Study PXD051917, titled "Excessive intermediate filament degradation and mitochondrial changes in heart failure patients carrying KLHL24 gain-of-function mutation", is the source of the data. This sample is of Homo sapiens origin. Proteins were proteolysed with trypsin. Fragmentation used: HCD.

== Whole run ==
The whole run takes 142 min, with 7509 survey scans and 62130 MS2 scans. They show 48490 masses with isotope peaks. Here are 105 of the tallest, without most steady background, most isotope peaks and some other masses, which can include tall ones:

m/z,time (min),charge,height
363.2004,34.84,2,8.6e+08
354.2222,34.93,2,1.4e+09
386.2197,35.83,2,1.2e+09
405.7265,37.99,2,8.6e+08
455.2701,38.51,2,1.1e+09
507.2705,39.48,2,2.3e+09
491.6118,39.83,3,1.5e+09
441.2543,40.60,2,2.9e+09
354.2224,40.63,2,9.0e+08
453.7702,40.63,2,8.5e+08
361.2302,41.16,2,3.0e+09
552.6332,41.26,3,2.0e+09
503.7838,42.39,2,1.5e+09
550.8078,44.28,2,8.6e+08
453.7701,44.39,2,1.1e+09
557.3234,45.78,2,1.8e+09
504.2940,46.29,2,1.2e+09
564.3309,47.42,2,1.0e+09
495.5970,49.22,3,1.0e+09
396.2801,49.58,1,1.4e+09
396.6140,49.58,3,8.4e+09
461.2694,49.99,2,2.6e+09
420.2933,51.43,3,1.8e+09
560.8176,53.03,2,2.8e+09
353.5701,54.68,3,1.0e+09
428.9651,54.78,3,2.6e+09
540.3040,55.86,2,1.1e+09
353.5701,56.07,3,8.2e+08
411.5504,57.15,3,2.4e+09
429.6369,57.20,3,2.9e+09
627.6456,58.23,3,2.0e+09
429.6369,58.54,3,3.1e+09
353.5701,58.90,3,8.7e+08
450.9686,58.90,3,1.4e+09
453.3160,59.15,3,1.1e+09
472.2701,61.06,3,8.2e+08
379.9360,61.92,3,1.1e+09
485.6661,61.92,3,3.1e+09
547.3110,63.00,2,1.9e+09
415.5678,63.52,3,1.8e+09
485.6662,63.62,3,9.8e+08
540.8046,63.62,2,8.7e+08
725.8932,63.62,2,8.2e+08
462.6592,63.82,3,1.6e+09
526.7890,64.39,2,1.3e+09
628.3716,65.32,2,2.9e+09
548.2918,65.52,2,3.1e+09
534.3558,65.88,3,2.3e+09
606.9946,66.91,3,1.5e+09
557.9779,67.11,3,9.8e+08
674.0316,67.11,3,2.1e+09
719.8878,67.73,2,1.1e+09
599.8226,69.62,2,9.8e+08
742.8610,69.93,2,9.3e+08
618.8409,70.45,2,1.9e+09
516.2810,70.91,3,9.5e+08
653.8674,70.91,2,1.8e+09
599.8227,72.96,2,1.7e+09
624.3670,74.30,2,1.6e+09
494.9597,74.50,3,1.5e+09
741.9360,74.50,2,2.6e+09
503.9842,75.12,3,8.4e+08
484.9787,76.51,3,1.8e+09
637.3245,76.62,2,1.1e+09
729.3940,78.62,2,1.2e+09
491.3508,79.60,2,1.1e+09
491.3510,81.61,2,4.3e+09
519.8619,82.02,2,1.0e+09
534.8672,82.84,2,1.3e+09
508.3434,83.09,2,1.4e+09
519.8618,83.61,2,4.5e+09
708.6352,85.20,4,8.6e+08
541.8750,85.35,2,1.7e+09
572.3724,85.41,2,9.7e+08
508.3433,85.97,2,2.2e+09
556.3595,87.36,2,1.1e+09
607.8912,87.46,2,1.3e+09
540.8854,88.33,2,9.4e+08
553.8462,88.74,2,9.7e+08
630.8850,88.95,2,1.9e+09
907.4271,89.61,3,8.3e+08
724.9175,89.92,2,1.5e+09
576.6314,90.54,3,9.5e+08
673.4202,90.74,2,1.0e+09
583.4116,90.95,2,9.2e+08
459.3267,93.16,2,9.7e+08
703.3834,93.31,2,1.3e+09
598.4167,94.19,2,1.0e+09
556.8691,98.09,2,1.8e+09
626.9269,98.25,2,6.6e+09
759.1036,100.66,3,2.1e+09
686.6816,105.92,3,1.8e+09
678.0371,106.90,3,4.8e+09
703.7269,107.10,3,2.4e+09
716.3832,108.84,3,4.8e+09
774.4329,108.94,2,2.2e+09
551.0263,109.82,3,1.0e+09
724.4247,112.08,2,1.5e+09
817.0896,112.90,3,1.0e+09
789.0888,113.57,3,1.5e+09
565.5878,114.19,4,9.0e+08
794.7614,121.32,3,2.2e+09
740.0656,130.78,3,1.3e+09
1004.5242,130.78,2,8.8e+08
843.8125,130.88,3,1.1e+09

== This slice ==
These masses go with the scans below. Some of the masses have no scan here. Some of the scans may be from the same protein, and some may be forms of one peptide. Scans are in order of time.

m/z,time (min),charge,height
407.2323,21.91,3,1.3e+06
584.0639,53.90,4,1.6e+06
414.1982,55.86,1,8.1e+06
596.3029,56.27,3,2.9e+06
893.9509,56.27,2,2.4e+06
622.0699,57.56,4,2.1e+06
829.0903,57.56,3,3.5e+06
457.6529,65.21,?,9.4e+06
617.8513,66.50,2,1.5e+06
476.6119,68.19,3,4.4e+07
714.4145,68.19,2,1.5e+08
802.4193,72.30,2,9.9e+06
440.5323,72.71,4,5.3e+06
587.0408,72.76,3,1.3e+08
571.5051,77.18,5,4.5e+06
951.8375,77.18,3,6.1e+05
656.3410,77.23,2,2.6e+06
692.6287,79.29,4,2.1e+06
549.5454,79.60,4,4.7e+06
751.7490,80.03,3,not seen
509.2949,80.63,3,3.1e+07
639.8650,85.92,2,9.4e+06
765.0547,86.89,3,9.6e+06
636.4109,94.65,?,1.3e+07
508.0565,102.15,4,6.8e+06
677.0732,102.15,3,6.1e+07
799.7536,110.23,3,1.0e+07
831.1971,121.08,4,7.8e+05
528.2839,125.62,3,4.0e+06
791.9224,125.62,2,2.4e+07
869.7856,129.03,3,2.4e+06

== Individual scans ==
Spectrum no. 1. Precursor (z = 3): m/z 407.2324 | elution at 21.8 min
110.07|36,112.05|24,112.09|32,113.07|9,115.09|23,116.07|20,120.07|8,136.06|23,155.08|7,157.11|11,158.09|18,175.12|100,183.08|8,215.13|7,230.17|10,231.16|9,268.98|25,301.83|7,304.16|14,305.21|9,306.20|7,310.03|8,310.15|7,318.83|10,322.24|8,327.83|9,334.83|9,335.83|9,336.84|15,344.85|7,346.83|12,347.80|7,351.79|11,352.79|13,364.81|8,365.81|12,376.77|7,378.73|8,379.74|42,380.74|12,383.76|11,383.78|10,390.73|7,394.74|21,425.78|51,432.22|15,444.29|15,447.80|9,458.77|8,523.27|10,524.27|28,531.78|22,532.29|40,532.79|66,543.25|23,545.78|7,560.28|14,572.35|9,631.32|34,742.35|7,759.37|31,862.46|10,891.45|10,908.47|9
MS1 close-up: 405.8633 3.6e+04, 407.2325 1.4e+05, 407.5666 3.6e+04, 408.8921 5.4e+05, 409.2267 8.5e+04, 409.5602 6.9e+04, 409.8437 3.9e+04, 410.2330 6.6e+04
ID: [+304.2071]-RQAQQER
How sure: confident
Labelled peaks: 112.09 = R-NH3 immonium, 157.11 = y1-H2O, 158.09 = y1-NH3, 175.12 = y1, 231.16 = b1 2+, 304.16 = y2, 305.21 = intact tag, 394.74 = b4 2+, 432.22 = y3, 458.77 = b5 2+, 543.25 = y4-NH3, 560.28 = y4, 572.35 = b2-NH3, 631.32 = y5, 742.35 = y6-NH3, 759.37 = y6

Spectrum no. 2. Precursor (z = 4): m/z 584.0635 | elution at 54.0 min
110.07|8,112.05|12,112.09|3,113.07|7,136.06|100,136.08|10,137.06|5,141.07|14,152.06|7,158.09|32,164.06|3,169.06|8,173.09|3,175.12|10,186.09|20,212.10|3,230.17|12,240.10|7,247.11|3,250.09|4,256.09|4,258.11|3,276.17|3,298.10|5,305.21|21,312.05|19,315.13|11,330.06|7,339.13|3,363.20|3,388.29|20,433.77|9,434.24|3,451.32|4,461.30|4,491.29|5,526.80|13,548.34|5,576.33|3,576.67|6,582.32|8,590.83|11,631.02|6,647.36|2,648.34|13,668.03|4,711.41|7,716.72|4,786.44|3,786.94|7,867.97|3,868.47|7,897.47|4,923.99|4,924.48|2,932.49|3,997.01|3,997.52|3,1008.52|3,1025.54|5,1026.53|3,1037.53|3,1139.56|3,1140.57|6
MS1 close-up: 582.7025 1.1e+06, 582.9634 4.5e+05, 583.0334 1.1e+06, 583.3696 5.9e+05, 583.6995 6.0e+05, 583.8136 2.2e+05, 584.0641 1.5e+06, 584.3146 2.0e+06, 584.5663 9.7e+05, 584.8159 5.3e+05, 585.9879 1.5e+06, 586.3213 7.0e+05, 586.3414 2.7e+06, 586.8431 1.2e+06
ID: NAEQYK[+304.2071]DQADK[+304.2071]ASTR
How sure: confident
Labelled peaks: 112.09 = R-NH3 immonium, 136.08 = Y immonium, 158.09 = a2, 169.06 = b2-NH3, 175.12 = y1, 186.09 = b2, 276.17 = y2, 298.10 = b3-NH3, 305.21 = intact tag, 315.13 = b3, 363.20 = y3, 433.77 = y5 2+, 434.24 = y4, 491.29 = y6 2+, 526.80 = y7 2+, 576.67 = y10 3+, 582.32 = y8-NH3 2+, 590.83 = y8 2+, 631.02 = y11 3+, 648.34 = y9 2+, 716.72 = y13 3+

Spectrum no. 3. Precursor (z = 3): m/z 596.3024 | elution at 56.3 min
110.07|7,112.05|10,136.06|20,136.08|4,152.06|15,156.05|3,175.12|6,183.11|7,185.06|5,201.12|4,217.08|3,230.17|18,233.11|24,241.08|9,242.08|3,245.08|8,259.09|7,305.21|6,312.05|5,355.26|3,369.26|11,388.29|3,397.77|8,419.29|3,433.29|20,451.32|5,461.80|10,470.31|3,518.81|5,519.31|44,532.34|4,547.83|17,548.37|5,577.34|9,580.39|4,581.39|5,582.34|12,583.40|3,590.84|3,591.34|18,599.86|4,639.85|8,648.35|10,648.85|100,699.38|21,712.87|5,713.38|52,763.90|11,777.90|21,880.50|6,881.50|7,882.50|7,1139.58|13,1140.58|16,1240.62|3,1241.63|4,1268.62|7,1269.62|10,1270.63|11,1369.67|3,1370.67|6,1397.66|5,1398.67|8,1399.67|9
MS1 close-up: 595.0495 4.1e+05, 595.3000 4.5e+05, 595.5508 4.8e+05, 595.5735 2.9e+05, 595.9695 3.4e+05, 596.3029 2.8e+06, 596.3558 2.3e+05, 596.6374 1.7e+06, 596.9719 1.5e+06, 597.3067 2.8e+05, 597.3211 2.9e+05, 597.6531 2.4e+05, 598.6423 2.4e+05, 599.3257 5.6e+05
ID: [+304.2071]-K[+304.2071]GAGDGSDEEVD
How sure: confident
Labelled peaks: 217.08 = internal DE-CO, 233.11 = y2, 241.08 = internal EE-H2O, 245.08 = internal DE, 259.09 = internal EE, 305.21 = intact tag, 369.26 = b1 2+, 397.77 = b2 2+, 433.29 = b3 2+, 461.80 = b4 2+, 519.31 = b5 2+, 547.83 = b6 2+, 582.34 = b7-H2O 2+, 591.34 = b7 2+, 639.85 = b8-H2O 2+, 648.85 = b8 2+, 713.38 = b9 2+, 777.90 = b10 2+

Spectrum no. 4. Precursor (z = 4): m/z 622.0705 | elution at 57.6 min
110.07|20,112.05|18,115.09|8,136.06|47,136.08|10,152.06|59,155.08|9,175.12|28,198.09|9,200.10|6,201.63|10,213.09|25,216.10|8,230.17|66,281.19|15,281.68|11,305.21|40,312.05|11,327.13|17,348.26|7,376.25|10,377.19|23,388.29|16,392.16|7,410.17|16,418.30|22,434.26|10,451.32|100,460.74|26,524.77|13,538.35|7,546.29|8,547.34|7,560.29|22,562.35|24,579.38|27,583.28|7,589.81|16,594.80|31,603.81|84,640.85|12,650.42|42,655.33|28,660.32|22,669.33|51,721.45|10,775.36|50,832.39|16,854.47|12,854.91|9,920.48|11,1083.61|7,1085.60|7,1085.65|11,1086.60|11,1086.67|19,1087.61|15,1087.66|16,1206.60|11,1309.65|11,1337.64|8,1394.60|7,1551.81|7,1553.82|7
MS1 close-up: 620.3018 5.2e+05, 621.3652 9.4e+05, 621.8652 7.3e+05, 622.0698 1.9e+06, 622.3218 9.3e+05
ID: [+304.2071]-ERNTDQASMPDNTAAQK[+304.2071]
How sure: confident
Labelled peaks: 198.09 = internal NT-H2O, 200.10 = internal QA, 213.09 = internal PD, 216.10 = internal NT, 281.68 = y2-NH3 2+, 305.21 = intact tag, 327.13 = internal PDN, 434.26 = b1, 451.32 = y1, 460.74 = b5 2+, 524.77 = b6 2+, 560.29 = b7 2+, 579.38 = y2, 594.80 = b8-H2O 2+, 603.81 = b8 2+, 650.42 = y3, 660.32 = b9-H2O 2+, 669.33 = b9 2+, 721.45 = y4, 775.36 = b11 2+, 832.39 = b12 2+, 920.48 = b5, 1206.60 = b8, 1309.65 = a9, 1337.64 = b9

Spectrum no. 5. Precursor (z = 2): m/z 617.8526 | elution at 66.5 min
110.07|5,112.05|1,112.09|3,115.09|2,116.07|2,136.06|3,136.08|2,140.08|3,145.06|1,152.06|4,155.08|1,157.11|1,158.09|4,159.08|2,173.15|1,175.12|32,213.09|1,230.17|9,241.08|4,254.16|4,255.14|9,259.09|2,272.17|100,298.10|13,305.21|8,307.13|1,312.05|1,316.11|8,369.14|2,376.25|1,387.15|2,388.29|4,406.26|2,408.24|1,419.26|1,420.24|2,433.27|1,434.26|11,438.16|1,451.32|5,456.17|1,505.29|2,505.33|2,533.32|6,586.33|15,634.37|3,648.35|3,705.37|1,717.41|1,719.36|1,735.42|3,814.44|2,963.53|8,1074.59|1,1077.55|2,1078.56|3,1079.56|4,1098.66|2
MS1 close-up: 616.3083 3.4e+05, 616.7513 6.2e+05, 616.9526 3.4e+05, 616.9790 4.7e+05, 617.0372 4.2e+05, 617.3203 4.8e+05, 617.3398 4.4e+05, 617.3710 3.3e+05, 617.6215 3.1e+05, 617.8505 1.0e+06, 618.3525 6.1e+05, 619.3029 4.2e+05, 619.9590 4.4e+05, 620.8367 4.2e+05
ID: [+304.2071]-EVTTIDPR
How sure: confident
Labelled peaks: 112.09 = R-NH3 immonium, 157.11 = y1-H2O, 158.09 = y1-NH3, 175.12 = y1, 213.09 = internal DP, 254.16 = y2-H2O, 255.14 = y2-NH3, 272.17 = y2, 305.21 = intact tag, 406.26 = a1, 434.26 = b1, 505.33 = a2, 533.32 = b2, 634.37 = b3, 717.41 = b4-H2O, 735.42 = b4, 963.53 = b6

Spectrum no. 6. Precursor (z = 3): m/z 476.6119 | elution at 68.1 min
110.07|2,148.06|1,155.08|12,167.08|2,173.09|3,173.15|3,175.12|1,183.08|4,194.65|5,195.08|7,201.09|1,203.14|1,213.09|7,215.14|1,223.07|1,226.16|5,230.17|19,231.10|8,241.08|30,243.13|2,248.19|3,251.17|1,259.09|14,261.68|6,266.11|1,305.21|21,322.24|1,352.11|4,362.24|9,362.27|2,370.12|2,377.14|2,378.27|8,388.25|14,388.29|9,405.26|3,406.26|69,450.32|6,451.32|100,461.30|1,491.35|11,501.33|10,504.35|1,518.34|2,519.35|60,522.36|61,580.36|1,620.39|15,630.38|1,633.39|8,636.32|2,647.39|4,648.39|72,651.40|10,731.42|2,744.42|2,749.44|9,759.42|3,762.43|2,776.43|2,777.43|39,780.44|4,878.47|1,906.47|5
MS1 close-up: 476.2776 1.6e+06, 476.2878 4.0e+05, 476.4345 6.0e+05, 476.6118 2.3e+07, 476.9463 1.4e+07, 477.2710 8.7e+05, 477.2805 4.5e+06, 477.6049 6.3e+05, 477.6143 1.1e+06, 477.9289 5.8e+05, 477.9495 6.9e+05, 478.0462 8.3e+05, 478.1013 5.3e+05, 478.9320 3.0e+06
ID: [+304.2071]-TLEEEAK[+304.2071]
How sure: confident
Labelled peaks: 173.09 = internal EA-CO, 183.08 = internal EA-H2O, 201.09 = internal EA, 215.14 = internal LE-CO, 226.16 = y1 2+, 231.10 = internal EE-CO, 241.08 = internal EE-H2O, 243.13 = internal LE, 259.09 = internal EE, 261.68 = y2 2+, 305.21 = intact tag, 378.27 = a1, 406.26 = b1, 451.32 = y1, 491.35 = a2, 501.33 = b2-H2O, 504.35 = y2-H2O, 519.35 = b2, 522.36 = y2, 620.39 = a3, 630.38 = b3-H2O, 633.39 = y3-H2O, 648.39 = b3, 651.40 = y3, 749.44 = a4, 759.42 = b4-H2O, 762.43 = y4-H2O, 777.43 = b4, 780.44 = y4, 878.47 = a5, 906.47 = b5

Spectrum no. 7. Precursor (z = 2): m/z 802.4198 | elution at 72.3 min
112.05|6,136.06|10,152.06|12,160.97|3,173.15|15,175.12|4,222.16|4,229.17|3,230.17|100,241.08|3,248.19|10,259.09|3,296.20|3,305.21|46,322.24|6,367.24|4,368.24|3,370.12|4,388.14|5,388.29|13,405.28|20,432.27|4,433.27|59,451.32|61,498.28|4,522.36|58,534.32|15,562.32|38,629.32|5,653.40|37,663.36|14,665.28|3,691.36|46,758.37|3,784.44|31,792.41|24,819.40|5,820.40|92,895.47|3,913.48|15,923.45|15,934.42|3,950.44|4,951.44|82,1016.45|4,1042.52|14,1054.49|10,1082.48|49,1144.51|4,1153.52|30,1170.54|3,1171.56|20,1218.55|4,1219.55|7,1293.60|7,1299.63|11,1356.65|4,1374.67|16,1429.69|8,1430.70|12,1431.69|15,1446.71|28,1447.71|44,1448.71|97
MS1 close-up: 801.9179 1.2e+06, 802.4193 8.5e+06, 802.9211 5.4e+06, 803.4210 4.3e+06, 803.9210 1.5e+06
ID: [+304.2071]-QEEEMMAK[+304.2071]
How sure: confident
Labelled peaks: 241.08 = internal EE-H2O, 259.09 = internal EE, 305.21 = intact tag, 370.12 = internal EEE-H2O, 388.14 = internal EEE, 405.28 = a1, 433.27 = b1, 451.32 = y1, 522.36 = y2, 534.32 = a2, 562.32 = b2, 653.40 = y3, 663.36 = a3, 691.36 = b3, 784.44 = y4, 792.41 = a4, 820.40 = b4, 895.47 = y5-H2O, 913.48 = y5, 923.45 = a5, 934.42 = b5-NH3, 951.44 = b5, 1042.52 = y6, 1054.49 = a6, 1082.48 = b6, 1153.52 = b7, 1171.56 = y7

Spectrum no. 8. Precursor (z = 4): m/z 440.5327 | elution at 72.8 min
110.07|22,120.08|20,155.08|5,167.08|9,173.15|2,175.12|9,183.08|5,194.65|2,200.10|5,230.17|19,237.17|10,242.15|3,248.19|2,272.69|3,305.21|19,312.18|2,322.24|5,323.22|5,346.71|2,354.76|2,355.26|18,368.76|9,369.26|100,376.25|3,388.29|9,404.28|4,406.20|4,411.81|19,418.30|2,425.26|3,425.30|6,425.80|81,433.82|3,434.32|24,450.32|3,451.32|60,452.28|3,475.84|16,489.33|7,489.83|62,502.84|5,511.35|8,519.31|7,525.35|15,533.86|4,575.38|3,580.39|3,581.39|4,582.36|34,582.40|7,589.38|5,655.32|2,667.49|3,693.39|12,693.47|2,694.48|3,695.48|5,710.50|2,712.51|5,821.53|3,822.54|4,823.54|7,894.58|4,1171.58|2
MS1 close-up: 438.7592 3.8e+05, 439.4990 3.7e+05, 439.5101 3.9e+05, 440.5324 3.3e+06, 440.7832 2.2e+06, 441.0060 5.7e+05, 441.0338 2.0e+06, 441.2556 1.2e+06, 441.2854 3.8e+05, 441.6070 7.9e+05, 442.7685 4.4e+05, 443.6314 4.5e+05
ID: [+304.2071]-K[+304.2071]LQAQMK[+304.2071]
How sure: confident
Labelled peaks: 200.10 = internal QA, 242.15 = internal LQ, 305.21 = intact tag, 369.26 = b1 2+, 425.80 = b2 2+, 451.32 = y1, 489.83 = b3 2+, 525.35 = b4 2+, 582.36 = y2, 589.38 = b5 2+, 693.39 = y3-NH3

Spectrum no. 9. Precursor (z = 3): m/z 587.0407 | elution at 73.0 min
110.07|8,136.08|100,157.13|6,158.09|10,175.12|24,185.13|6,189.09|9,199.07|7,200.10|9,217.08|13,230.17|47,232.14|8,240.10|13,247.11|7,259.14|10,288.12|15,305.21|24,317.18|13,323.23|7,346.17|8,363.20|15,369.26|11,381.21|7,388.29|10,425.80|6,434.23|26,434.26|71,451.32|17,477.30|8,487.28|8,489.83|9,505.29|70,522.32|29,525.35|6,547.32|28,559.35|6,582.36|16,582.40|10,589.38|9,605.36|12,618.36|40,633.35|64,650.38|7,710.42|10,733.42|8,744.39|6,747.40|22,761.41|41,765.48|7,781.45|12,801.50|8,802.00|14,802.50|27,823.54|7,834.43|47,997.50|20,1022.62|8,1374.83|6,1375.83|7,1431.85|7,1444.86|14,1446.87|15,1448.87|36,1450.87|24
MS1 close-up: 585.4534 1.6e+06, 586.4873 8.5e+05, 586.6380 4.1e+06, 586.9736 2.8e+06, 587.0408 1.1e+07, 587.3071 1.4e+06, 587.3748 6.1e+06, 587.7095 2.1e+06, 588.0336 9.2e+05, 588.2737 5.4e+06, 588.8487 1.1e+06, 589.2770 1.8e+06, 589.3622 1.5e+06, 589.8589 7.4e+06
The same neutral mass as scan 8, at another charge and at about the same time. Recurring here: scan 8's b1 2+, b2 2+, b3 2+, b4 2+, b5 2+, y1 and y2.
ID: [+304.2071]-K[+304.2071]LQAQMK[+304.2071]
How sure: probable
Labelled peaks: 305.21 = intact tag, 369.26 = b1 2+, 425.80 = b2 2+, 451.32 = y1, 489.83 = b3 2+, 525.35 = b4 2+, 582.36 = y2, 589.38 = b5 2+, 710.42 = y3, 781.45 = y4
Likely interfering peptide: [+304.2071]-EAQQYSEALASTR (3+), giving 175.12 = y1, 363.20 = y3, 434.23 = y4, 505.29 = b2, 547.32 = y5, 618.36 = y6, 633.35 = b3, 747.40 = y7, 761.41 = b4, 834.43 = y8, 997.50 = y9

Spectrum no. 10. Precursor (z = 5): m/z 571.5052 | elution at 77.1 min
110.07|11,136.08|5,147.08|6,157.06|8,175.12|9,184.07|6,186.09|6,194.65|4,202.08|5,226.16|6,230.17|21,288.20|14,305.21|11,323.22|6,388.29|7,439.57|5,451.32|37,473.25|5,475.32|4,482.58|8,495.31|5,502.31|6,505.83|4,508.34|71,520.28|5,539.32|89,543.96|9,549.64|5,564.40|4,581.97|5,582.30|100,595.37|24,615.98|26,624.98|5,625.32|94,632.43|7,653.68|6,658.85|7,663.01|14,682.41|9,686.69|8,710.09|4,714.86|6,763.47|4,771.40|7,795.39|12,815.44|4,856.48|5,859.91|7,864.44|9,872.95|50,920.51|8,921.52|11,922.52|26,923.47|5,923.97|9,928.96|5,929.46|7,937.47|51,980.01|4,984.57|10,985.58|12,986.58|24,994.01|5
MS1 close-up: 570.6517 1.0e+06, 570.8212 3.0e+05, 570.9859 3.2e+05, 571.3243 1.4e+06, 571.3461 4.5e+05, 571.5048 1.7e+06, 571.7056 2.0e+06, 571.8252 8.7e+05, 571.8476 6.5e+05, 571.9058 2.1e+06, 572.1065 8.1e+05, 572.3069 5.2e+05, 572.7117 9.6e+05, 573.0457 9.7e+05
ID: [+304.2071]-RQAQQERDELADEIANSSGK[+304.2071]
How sure: confident
Labelled peaks: 184.07 = internal NS-H2O, 186.09 = internal AN, 202.08 = internal NS, 226.16 = y1 2+, 305.21 = intact tag, 439.57 = b8 3+, 451.32 = y1, 482.58 = b9 3+, 508.34 = y2, 520.28 = b10 3+, 543.96 = b11 3+, 582.30 = b12 3+, 595.37 = y3, 625.32 = b13 3+, 658.85 = b8 2+, 663.01 = b14 3+, 682.41 = y4, 686.69 = b15 3+, 714.86 = b9-NH3 2+, 771.40 = b10-NH3 2+, 815.44 = b11 2+, 864.44 = b12-NH3 2+, 872.95 = b12 2+, 928.96 = b13-NH3 2+, 929.46 = b13-NH3 2+ iso1, 937.47 = b13 2+, 994.01 = b14 2+

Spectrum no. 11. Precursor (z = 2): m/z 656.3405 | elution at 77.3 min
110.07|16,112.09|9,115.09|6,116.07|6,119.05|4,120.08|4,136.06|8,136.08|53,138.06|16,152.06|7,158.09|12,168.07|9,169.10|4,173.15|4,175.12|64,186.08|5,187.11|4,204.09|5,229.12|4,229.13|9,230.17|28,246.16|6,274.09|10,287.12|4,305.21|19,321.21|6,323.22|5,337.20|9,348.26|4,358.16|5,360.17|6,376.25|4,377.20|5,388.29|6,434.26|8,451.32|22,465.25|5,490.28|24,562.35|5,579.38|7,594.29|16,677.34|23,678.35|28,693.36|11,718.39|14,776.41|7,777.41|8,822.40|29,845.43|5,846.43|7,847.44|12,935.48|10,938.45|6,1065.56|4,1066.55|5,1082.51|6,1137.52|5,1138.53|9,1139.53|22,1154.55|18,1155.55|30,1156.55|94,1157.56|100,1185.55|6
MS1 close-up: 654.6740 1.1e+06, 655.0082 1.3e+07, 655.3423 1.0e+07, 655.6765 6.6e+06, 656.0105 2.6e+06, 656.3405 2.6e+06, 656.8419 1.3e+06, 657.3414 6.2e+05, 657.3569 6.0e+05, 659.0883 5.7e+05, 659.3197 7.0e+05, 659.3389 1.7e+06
ID: [+304.2071]-C[+57.0215]EVELMAR
How sure: confident
Labelled peaks: 112.09 = R-NH3 immonium, 158.09 = y1-NH3, 175.12 = y1, 229.13 = y2-NH3, 246.16 = y2, 305.21 = intact tag, 358.16 = internal EVE, 360.17 = y3-NH3, 377.20 = y3, 465.25 = b1, 490.28 = y4, 594.29 = b2, 693.36 = b3, 718.39 = y6, 822.40 = b4, 847.44 = y7, 935.48 = b5

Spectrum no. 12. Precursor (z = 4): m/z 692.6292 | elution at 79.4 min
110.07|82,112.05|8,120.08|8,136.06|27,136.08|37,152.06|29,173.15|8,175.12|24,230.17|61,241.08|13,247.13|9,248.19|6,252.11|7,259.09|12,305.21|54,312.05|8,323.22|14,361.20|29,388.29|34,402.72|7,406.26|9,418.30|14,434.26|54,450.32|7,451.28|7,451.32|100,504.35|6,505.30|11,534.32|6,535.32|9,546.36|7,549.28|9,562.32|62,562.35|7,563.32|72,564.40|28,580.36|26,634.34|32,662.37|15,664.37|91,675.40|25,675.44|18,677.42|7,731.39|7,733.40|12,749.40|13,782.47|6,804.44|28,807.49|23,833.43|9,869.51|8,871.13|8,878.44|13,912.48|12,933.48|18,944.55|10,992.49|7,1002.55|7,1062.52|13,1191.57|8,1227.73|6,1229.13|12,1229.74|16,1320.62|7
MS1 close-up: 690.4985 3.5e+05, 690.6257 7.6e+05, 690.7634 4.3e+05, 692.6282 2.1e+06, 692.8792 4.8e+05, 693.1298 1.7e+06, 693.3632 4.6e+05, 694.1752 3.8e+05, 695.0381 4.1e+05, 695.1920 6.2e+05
ID: [+304.2071]-EQLEEEEEAK[+304.2071]HNLEK[+304.2071]
How sure: confident
Labelled peaks: 110.07 = H immonium, 305.21 = intact tag, 406.26 = a1, 434.26 = b1, 451.32 = y1, 534.32 = a2, 562.32 = b2, 562.35 = y2-H2O, 580.36 = y2, 675.40 = b3, 675.44 = y3-H2O, 804.44 = b4, 807.49 = y4, 912.48 = b10 2+, 933.48 = b5, 944.55 = y5, 1062.52 = b6, 1191.57 = b7, 1320.62 = b8

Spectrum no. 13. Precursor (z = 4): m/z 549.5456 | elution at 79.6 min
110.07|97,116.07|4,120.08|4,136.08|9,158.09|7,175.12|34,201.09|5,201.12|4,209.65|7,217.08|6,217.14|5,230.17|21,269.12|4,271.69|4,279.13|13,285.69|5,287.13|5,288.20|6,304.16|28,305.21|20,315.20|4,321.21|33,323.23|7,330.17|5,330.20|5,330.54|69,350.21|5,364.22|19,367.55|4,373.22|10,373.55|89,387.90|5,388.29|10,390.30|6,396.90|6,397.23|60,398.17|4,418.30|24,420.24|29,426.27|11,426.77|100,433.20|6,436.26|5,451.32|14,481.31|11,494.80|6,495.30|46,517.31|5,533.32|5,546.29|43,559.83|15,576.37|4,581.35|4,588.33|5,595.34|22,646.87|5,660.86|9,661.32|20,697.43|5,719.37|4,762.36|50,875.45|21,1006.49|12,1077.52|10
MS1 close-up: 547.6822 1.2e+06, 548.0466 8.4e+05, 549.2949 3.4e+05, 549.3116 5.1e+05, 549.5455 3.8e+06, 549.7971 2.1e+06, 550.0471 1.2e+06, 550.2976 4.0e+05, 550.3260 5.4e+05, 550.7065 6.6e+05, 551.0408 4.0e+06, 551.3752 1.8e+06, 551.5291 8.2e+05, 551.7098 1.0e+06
ID: [+304.2071]-N[+0.9840]K[+304.2071]HEAMITDLEER
How sure: confident
Labelled peaks: 110.07 = H immonium, 158.09 = y1-NH3, 175.12 = y1, 201.09 = internal EA, 217.08 = internal TD, 287.13 = y2-NH3, 304.16 = y2, 305.21 = intact tag, 330.17 = internal ITD, 330.54 = b3 3+, 373.55 = b4 3+, 397.23 = b5 3+, 420.24 = b1, 426.77 = b2 2+, 433.20 = y3, 495.30 = b3 2+, 546.29 = y4, 559.83 = b4 2+, 595.34 = b5 2+, 660.86 = b6 2+, 661.32 = y5, 762.36 = y6, 875.45 = y7, 1006.49 = y8, 1077.52 = y9

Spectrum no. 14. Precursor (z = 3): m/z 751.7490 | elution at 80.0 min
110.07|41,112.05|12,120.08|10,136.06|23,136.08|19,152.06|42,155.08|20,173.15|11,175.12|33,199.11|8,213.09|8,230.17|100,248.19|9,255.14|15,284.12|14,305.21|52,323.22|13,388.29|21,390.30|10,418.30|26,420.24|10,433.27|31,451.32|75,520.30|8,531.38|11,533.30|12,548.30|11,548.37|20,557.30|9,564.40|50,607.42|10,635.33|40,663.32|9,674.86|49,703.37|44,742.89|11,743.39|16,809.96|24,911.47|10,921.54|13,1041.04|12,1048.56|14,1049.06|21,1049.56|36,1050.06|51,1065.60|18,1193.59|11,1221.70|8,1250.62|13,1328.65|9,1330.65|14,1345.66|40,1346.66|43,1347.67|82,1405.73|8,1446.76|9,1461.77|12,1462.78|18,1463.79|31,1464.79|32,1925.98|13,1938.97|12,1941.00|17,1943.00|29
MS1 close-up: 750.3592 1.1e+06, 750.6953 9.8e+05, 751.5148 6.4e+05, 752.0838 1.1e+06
ID: [+304.2071]-QSN[+0.9840]NEANLREEVLK[+304.2071]
How sure: likely
Labelled peaks: 305.21 = intact tag, 433.27 = b1, 451.32 = y1, 520.30 = b2, 564.40 = y2, 635.33 = b3, 809.96 = y11 2+

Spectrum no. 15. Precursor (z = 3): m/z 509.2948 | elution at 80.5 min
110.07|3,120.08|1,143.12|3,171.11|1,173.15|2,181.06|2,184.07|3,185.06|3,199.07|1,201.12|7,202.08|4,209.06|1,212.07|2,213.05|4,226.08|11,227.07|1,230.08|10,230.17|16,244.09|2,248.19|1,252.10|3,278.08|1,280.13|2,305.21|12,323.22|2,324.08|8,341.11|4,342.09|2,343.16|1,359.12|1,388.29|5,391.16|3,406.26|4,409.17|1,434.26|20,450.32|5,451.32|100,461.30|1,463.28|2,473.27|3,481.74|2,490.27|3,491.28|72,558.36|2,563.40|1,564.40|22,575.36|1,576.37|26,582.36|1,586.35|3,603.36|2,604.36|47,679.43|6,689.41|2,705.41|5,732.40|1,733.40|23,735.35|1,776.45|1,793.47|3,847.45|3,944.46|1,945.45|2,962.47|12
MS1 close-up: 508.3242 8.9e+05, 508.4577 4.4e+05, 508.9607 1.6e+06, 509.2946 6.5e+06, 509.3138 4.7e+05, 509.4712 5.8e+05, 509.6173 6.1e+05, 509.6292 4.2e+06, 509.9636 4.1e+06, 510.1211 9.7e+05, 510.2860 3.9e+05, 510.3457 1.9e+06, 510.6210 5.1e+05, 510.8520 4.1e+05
ID: [+304.2071]-EGLENDLK[+304.2071]
How sure: confident
Labelled peaks: 143.12 = internal GL-CO, 171.11 = internal GL, 202.08 = internal ND-CO, 226.08 = internal EN-H2O, 230.08 = internal ND, 244.09 = internal EN, 305.21 = intact tag, 341.11 = internal END-H2O, 343.16 = internal NDL, 359.12 = internal END, 406.26 = a1, 434.26 = b1, 451.32 = y1, 463.28 = a2, 473.27 = b2-H2O, 491.28 = b2, 564.40 = y2, 576.37 = a3, 586.35 = b3-H2O, 604.36 = b3, 679.43 = y3, 705.41 = a4, 733.40 = b4, 776.45 = y4-NH3, 793.47 = y4, 847.45 = b5, 944.46 = b6-H2O, 945.45 = b6-NH3, 962.47 = b6

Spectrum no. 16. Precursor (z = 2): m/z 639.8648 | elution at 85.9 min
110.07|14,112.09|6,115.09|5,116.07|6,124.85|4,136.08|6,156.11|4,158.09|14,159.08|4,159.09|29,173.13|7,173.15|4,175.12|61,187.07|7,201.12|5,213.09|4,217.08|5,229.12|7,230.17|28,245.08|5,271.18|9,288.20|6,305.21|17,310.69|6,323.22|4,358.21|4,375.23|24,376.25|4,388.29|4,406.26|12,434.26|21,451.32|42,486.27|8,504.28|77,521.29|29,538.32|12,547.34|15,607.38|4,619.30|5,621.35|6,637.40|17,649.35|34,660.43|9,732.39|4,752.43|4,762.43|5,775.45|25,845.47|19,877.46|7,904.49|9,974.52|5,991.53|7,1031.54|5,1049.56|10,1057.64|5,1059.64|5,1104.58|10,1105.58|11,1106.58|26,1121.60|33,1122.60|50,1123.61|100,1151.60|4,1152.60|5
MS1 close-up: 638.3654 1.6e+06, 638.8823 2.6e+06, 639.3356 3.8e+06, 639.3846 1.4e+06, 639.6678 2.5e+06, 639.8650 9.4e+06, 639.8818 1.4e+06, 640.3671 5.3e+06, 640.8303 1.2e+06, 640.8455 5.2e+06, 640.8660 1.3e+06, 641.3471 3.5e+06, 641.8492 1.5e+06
ID: [+304.2071]-EILDESLR
How sure: confident
Labelled peaks: 112.09 = R-NH3 immonium, 158.09 = y1-NH3, 175.12 = y1, 271.18 = y2-NH3, 288.20 = y2, 305.21 = intact tag, 358.21 = y3-NH3, 375.23 = y3, 406.26 = a1, 434.26 = b1, 486.27 = y4-H2O, 504.28 = y4, 547.34 = b2, 619.30 = y5, 660.43 = b3, 732.39 = y6, 775.45 = b4, 845.47 = y7, 904.49 = b5, 991.53 = b6
Likely interfering peptide: [+304.2071]-TDQLDGETDWK[+304.2071] (3+), giving 451.32 = y1, 521.29 = b2, 637.40 = y2, 649.35 = b3, 752.43 = y3, 762.43 = b4, 877.46 = b5

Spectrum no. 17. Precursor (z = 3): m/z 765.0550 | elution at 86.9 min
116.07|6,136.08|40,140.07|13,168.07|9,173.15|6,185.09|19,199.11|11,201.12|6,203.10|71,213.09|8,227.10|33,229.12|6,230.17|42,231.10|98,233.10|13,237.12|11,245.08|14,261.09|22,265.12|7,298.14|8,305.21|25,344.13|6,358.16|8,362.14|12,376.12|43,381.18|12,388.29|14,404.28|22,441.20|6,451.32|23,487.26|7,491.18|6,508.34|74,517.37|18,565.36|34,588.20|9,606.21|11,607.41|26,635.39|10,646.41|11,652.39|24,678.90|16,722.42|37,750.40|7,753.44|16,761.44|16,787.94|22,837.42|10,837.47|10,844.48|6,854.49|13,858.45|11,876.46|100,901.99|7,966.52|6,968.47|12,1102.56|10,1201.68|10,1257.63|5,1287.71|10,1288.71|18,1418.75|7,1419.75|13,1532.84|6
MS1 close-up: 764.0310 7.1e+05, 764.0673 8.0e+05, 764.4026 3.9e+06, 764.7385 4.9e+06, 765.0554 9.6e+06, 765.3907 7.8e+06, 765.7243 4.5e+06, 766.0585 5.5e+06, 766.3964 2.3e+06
ID: TEMEDLMSSK[+304.2071]DDVGK[+304.2071]
How sure: confident
Labelled peaks: 203.10 = a2, 213.09 = b2-H2O, 231.10 = b2, 305.21 = intact tag, 344.13 = b3-H2O, 358.16 = internal EDL, 362.14 = b3, 376.12 = internal MED, 451.32 = y1, 491.18 = b4, 508.34 = y2, 588.20 = b5-H2O, 606.21 = b5, 607.41 = y3, 635.39 = y6 2+, 678.90 = y7 2+, 722.42 = y8 2+, 750.40 = internal SK[+304.2071]DD, 787.94 = y9 2+, 837.47 = y5, 844.48 = y10 2+, 901.99 = y11 2+, 966.52 = y12 2+

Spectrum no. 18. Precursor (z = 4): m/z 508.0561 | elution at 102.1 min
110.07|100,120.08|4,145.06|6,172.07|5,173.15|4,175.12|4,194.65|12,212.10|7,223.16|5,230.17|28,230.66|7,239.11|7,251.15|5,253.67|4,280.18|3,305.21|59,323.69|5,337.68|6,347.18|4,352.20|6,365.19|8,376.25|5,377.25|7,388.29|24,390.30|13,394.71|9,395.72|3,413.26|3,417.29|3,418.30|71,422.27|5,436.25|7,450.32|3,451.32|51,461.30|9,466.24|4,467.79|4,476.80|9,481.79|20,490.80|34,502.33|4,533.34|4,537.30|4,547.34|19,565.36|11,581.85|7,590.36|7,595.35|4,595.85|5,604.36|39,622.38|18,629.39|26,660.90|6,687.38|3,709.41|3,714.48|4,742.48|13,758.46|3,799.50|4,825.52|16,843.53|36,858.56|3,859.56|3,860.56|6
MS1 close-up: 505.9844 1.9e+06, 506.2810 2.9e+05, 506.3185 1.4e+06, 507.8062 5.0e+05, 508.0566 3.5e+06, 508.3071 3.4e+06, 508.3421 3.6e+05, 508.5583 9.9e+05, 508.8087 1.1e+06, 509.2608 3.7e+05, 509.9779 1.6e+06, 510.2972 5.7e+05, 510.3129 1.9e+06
ID: [+304.2071]-LPNLTHLNLSGNK[+304.2071]
How sure: confident
Labelled peaks: 110.07 = H immonium, 145.06 = internal SG, 172.07 = internal GN, 212.10 = internal PN, 223.16 = internal HL-CO, 239.11 = internal TH, 251.15 = internal HL, 305.21 = intact tag, 352.20 = internal LTH, 365.19 = internal HLN, 390.30 = a1, 418.30 = b1, 451.32 = y1, 466.24 = internal NLTH, 481.79 = b6-H2O 2+, 490.80 = b6 2+, 547.34 = b7 2+, 565.36 = y2, 595.35 = b8-H2O 2+, 595.85 = b8-NH3 2+, 604.36 = b8 2+, 622.38 = y3, 629.39 = b3, 660.90 = b9 2+, 709.41 = y4, 714.48 = a4, 742.48 = b4, 825.52 = b5-H2O, 843.53 = b5

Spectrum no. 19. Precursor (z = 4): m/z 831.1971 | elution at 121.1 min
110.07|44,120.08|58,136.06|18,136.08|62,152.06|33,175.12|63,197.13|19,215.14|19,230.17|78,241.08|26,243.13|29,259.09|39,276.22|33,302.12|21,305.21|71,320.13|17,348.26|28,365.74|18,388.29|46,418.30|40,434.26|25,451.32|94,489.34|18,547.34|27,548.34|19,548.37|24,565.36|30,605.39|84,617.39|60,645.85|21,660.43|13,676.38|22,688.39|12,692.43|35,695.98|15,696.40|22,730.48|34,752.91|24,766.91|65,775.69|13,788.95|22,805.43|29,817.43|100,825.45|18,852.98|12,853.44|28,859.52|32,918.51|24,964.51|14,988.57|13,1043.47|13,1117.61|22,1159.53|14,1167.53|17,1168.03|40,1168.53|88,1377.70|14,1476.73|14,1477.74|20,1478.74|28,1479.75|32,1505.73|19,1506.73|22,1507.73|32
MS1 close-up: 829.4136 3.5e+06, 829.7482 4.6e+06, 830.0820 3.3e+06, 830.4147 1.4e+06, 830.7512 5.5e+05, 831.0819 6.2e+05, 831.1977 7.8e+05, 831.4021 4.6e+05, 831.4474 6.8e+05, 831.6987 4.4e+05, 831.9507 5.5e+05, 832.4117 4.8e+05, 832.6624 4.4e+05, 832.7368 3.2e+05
ID: [+304.2071]-IAQLEEELEEEQGNTELINDRLK[+304.2071]
How sure: probable
Labelled peaks: 305.21 = intact tag, 418.30 = b1, 451.32 = y1, 489.34 = b2, 617.39 = b3, 730.48 = b4, 788.95 = y11 2+, 852.98 = y12 2+, 859.52 = b5, 988.57 = b6, 1117.61 = b7

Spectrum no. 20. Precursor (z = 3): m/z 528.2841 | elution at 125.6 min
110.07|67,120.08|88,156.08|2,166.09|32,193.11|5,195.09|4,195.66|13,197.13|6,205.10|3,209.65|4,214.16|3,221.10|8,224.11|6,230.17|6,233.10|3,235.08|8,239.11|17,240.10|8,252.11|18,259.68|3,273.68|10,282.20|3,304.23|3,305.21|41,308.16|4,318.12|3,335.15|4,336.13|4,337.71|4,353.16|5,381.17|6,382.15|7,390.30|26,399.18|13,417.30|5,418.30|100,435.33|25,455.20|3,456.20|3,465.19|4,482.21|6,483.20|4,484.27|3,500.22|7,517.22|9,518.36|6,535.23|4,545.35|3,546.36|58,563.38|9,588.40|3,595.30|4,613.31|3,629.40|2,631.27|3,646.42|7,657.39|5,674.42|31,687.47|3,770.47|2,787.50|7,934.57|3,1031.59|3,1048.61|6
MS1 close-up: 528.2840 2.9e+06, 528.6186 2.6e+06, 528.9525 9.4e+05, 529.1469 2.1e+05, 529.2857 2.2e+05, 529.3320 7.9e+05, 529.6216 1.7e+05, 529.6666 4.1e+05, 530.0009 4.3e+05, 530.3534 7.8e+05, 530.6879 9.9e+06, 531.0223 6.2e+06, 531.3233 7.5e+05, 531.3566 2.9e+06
ID: [+304.2071]-LQQLFNHTMF
How sure: confident
Labelled peaks: 110.07 = H immonium, 120.08 = F immonium, 166.09 = y1, 205.10 = internal TM-CO, 221.10 = internal HT-H2O, 224.11 = internal NH-CO, 233.10 = internal TM, 239.11 = internal HT, 252.11 = internal NH, 305.21 = intact tag, 335.15 = internal NHT-H2O, 353.16 = internal NHT, 390.30 = a1, 399.18 = internal FNH, 418.30 = b1, 500.22 = internal FNHT, 517.22 = y4-H2O, 518.36 = a2, 535.23 = y4, 546.36 = b2, 631.27 = y5-H2O, 646.42 = a3, 657.39 = b3-NH3, 674.42 = b3, 770.47 = b4-NH3, 787.50 = b4, 934.57 = b5, 1031.59 = b6-NH3, 1048.61 = b6

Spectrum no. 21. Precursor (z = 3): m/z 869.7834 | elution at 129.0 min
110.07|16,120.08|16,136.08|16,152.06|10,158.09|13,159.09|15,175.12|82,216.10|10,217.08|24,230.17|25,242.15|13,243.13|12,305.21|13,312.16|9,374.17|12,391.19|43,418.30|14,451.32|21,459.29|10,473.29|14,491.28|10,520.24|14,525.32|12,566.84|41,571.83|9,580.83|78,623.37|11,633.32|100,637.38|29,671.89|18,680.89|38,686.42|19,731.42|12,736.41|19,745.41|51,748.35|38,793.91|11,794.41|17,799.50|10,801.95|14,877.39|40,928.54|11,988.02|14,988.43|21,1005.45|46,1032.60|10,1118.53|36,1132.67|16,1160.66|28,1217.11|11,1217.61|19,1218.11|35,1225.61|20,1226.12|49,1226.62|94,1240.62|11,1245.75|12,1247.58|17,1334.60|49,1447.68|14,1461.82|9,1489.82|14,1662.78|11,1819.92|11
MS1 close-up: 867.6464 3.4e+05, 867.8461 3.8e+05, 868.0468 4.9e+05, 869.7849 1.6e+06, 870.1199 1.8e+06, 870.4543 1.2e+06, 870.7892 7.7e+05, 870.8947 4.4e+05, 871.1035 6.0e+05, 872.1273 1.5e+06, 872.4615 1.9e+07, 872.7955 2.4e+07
ID: [+304.2071]-IRELESQISELQEDLESER
How sure: confident
Labelled peaks: 158.09 = y1-NH3, 175.12 = y1, 216.10 = internal SQ, 217.08 = internal ES, 242.15 = internal QI, 243.13 = internal EL, 305.21 = intact tag, 374.17 = y3-NH3, 391.19 = y3, 418.30 = b1, 473.29 = b5 2+, 520.24 = y4, 571.83 = b7-H2O 2+, 580.83 = b7 2+, 633.32 = y5, 637.38 = b8 2+, 671.89 = b9-H2O 2+, 680.89 = b9 2+, 686.42 = b3-NH3, 736.41 = b10-H2O 2+, 745.41 = b10 2+, 748.35 = y6, 799.50 = b4-NH3, 801.95 = b11 2+, 877.39 = y7, 928.54 = b5-NH3, 988.02 = b14 2+, 988.43 = y8-NH3, 1005.45 = y8, 1032.60 = b6, 1118.53 = y9, 1132.67 = a7, 1160.66 = b7, 1247.58 = y10, 1334.60 = y11, 1447.68 = y12, 1461.82 = a10, 1489.82 = b10, 1662.78 = y14

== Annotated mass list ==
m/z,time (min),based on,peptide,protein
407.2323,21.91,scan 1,[+304.2071]-RQAQQER,MYH9
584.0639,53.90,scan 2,NAEQYK[+304.2071]DQADK[+304.2071]ASTR,MYH9
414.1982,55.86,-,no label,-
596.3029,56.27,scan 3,[+304.2071]-K[+304.2071]GAGDGSDEEVD,MYH9
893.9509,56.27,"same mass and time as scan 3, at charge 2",[+304.2071]-K[+304.2071]GAGDGSDEEVD,MYH9
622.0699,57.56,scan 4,[+304.2071]-ERNTDQASMPDNTAAQK[+304.2071],MYH9 (or a close relative)
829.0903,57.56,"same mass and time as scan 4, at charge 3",[+304.2071]-ERNTDQASMPDNTAAQK[+304.2071],MYH9 (or a close relative)
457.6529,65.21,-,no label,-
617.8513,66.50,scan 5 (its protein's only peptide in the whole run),[+304.2071]-EVTTIDPR,DHX8 (rests on one peptide)
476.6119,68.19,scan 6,[+304.2071]-TLEEEAK[+304.2071],MYH9
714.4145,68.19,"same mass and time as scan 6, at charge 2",[+304.2071]-TLEEEAK[+304.2071],MYH9
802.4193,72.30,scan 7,[+304.2071]-QEEEMMAK[+304.2071],MYH9
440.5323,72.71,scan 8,[+304.2071]-K[+304.2071]LQAQMK[+304.2071],MYH9 (or a close relative)
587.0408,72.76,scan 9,[+304.2071]-K[+304.2071]LQAQMK[+304.2071],MYH9 (or a close relative)
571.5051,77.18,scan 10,[+304.2071]-RQAQQERDELADEIANSSGK[+304.2071],MYH9
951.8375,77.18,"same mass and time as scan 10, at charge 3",[+304.2071]-RQAQQERDELADEIANSSGK[+304.2071],MYH9
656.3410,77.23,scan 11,[+304.2071]-C[+57.0215]EVELMAR,KIDINS220
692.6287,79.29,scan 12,[+304.2071]-EQLEEEEEAK[+304.2071]HNLEK[+304.2071],MYH9
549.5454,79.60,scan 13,[+304.2071]-N[+0.9840]K[+304.2071]HEAMITDLEER,MYH9
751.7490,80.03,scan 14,[+304.2071]-QSN[+0.9840]NEANLREEVLK[+304.2071] (uncertain),"PDCD6IP, if the peptide is right"
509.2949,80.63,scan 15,[+304.2071]-EGLENDLK[+304.2071],PDCD6IP
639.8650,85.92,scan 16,[+304.2071]-EILDESLR,PDCD6IP
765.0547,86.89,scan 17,TEMEDLMSSK[+304.2071]DDVGK[+304.2071],MYH9
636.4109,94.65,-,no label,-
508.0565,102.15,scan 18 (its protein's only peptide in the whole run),[+304.2071]-LPNLTHLNLSGNK[+304.2071],ANP32B (rests on one peptide)
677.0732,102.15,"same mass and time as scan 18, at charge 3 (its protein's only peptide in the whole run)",[+304.2071]-LPNLTHLNLSGNK[+304.2071],ANP32B (rests on one peptide)
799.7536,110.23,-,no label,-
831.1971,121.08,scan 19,[+304.2071]-IAQLEEELEEEQGNTELINDRLK[+304.2071],MYH9
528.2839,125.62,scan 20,[+304.2071]-LQQLFNHTMF,MYH9 (or a close relative)
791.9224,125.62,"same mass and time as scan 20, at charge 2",[+304.2071]-LQQLFNHTMF,MYH9 (or a close relative)
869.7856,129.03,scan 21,[+304.2071]-IRELESQISELQEDLESER,MYH9

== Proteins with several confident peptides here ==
- Scans 1, 2, 3, 4, 6, 7, 8, 9, 10, 12, 13, 17, 19, 20 and 21: 14 peptides of Myosin-9 (MYH9, P35579). These scans cover residues 357-373, 476-485, 843-850, 1023-1035, 1106-1124, 1175-1181, 1343-1357, 1504-1518, 1642-1648, 1697-1716, 1731-1753, 1857-1871 and 1937-1948 of its 1960 residues. 3 of the peptides could also come from a close relative.
- Scans 15 and 16: 2 peptides of Programmed cell death 6-interacting protein (PDCD6IP, Q8WUM4). These scans cover residues 449-456 and 567-574 of its 868 residues. Scan 14 may belong here too.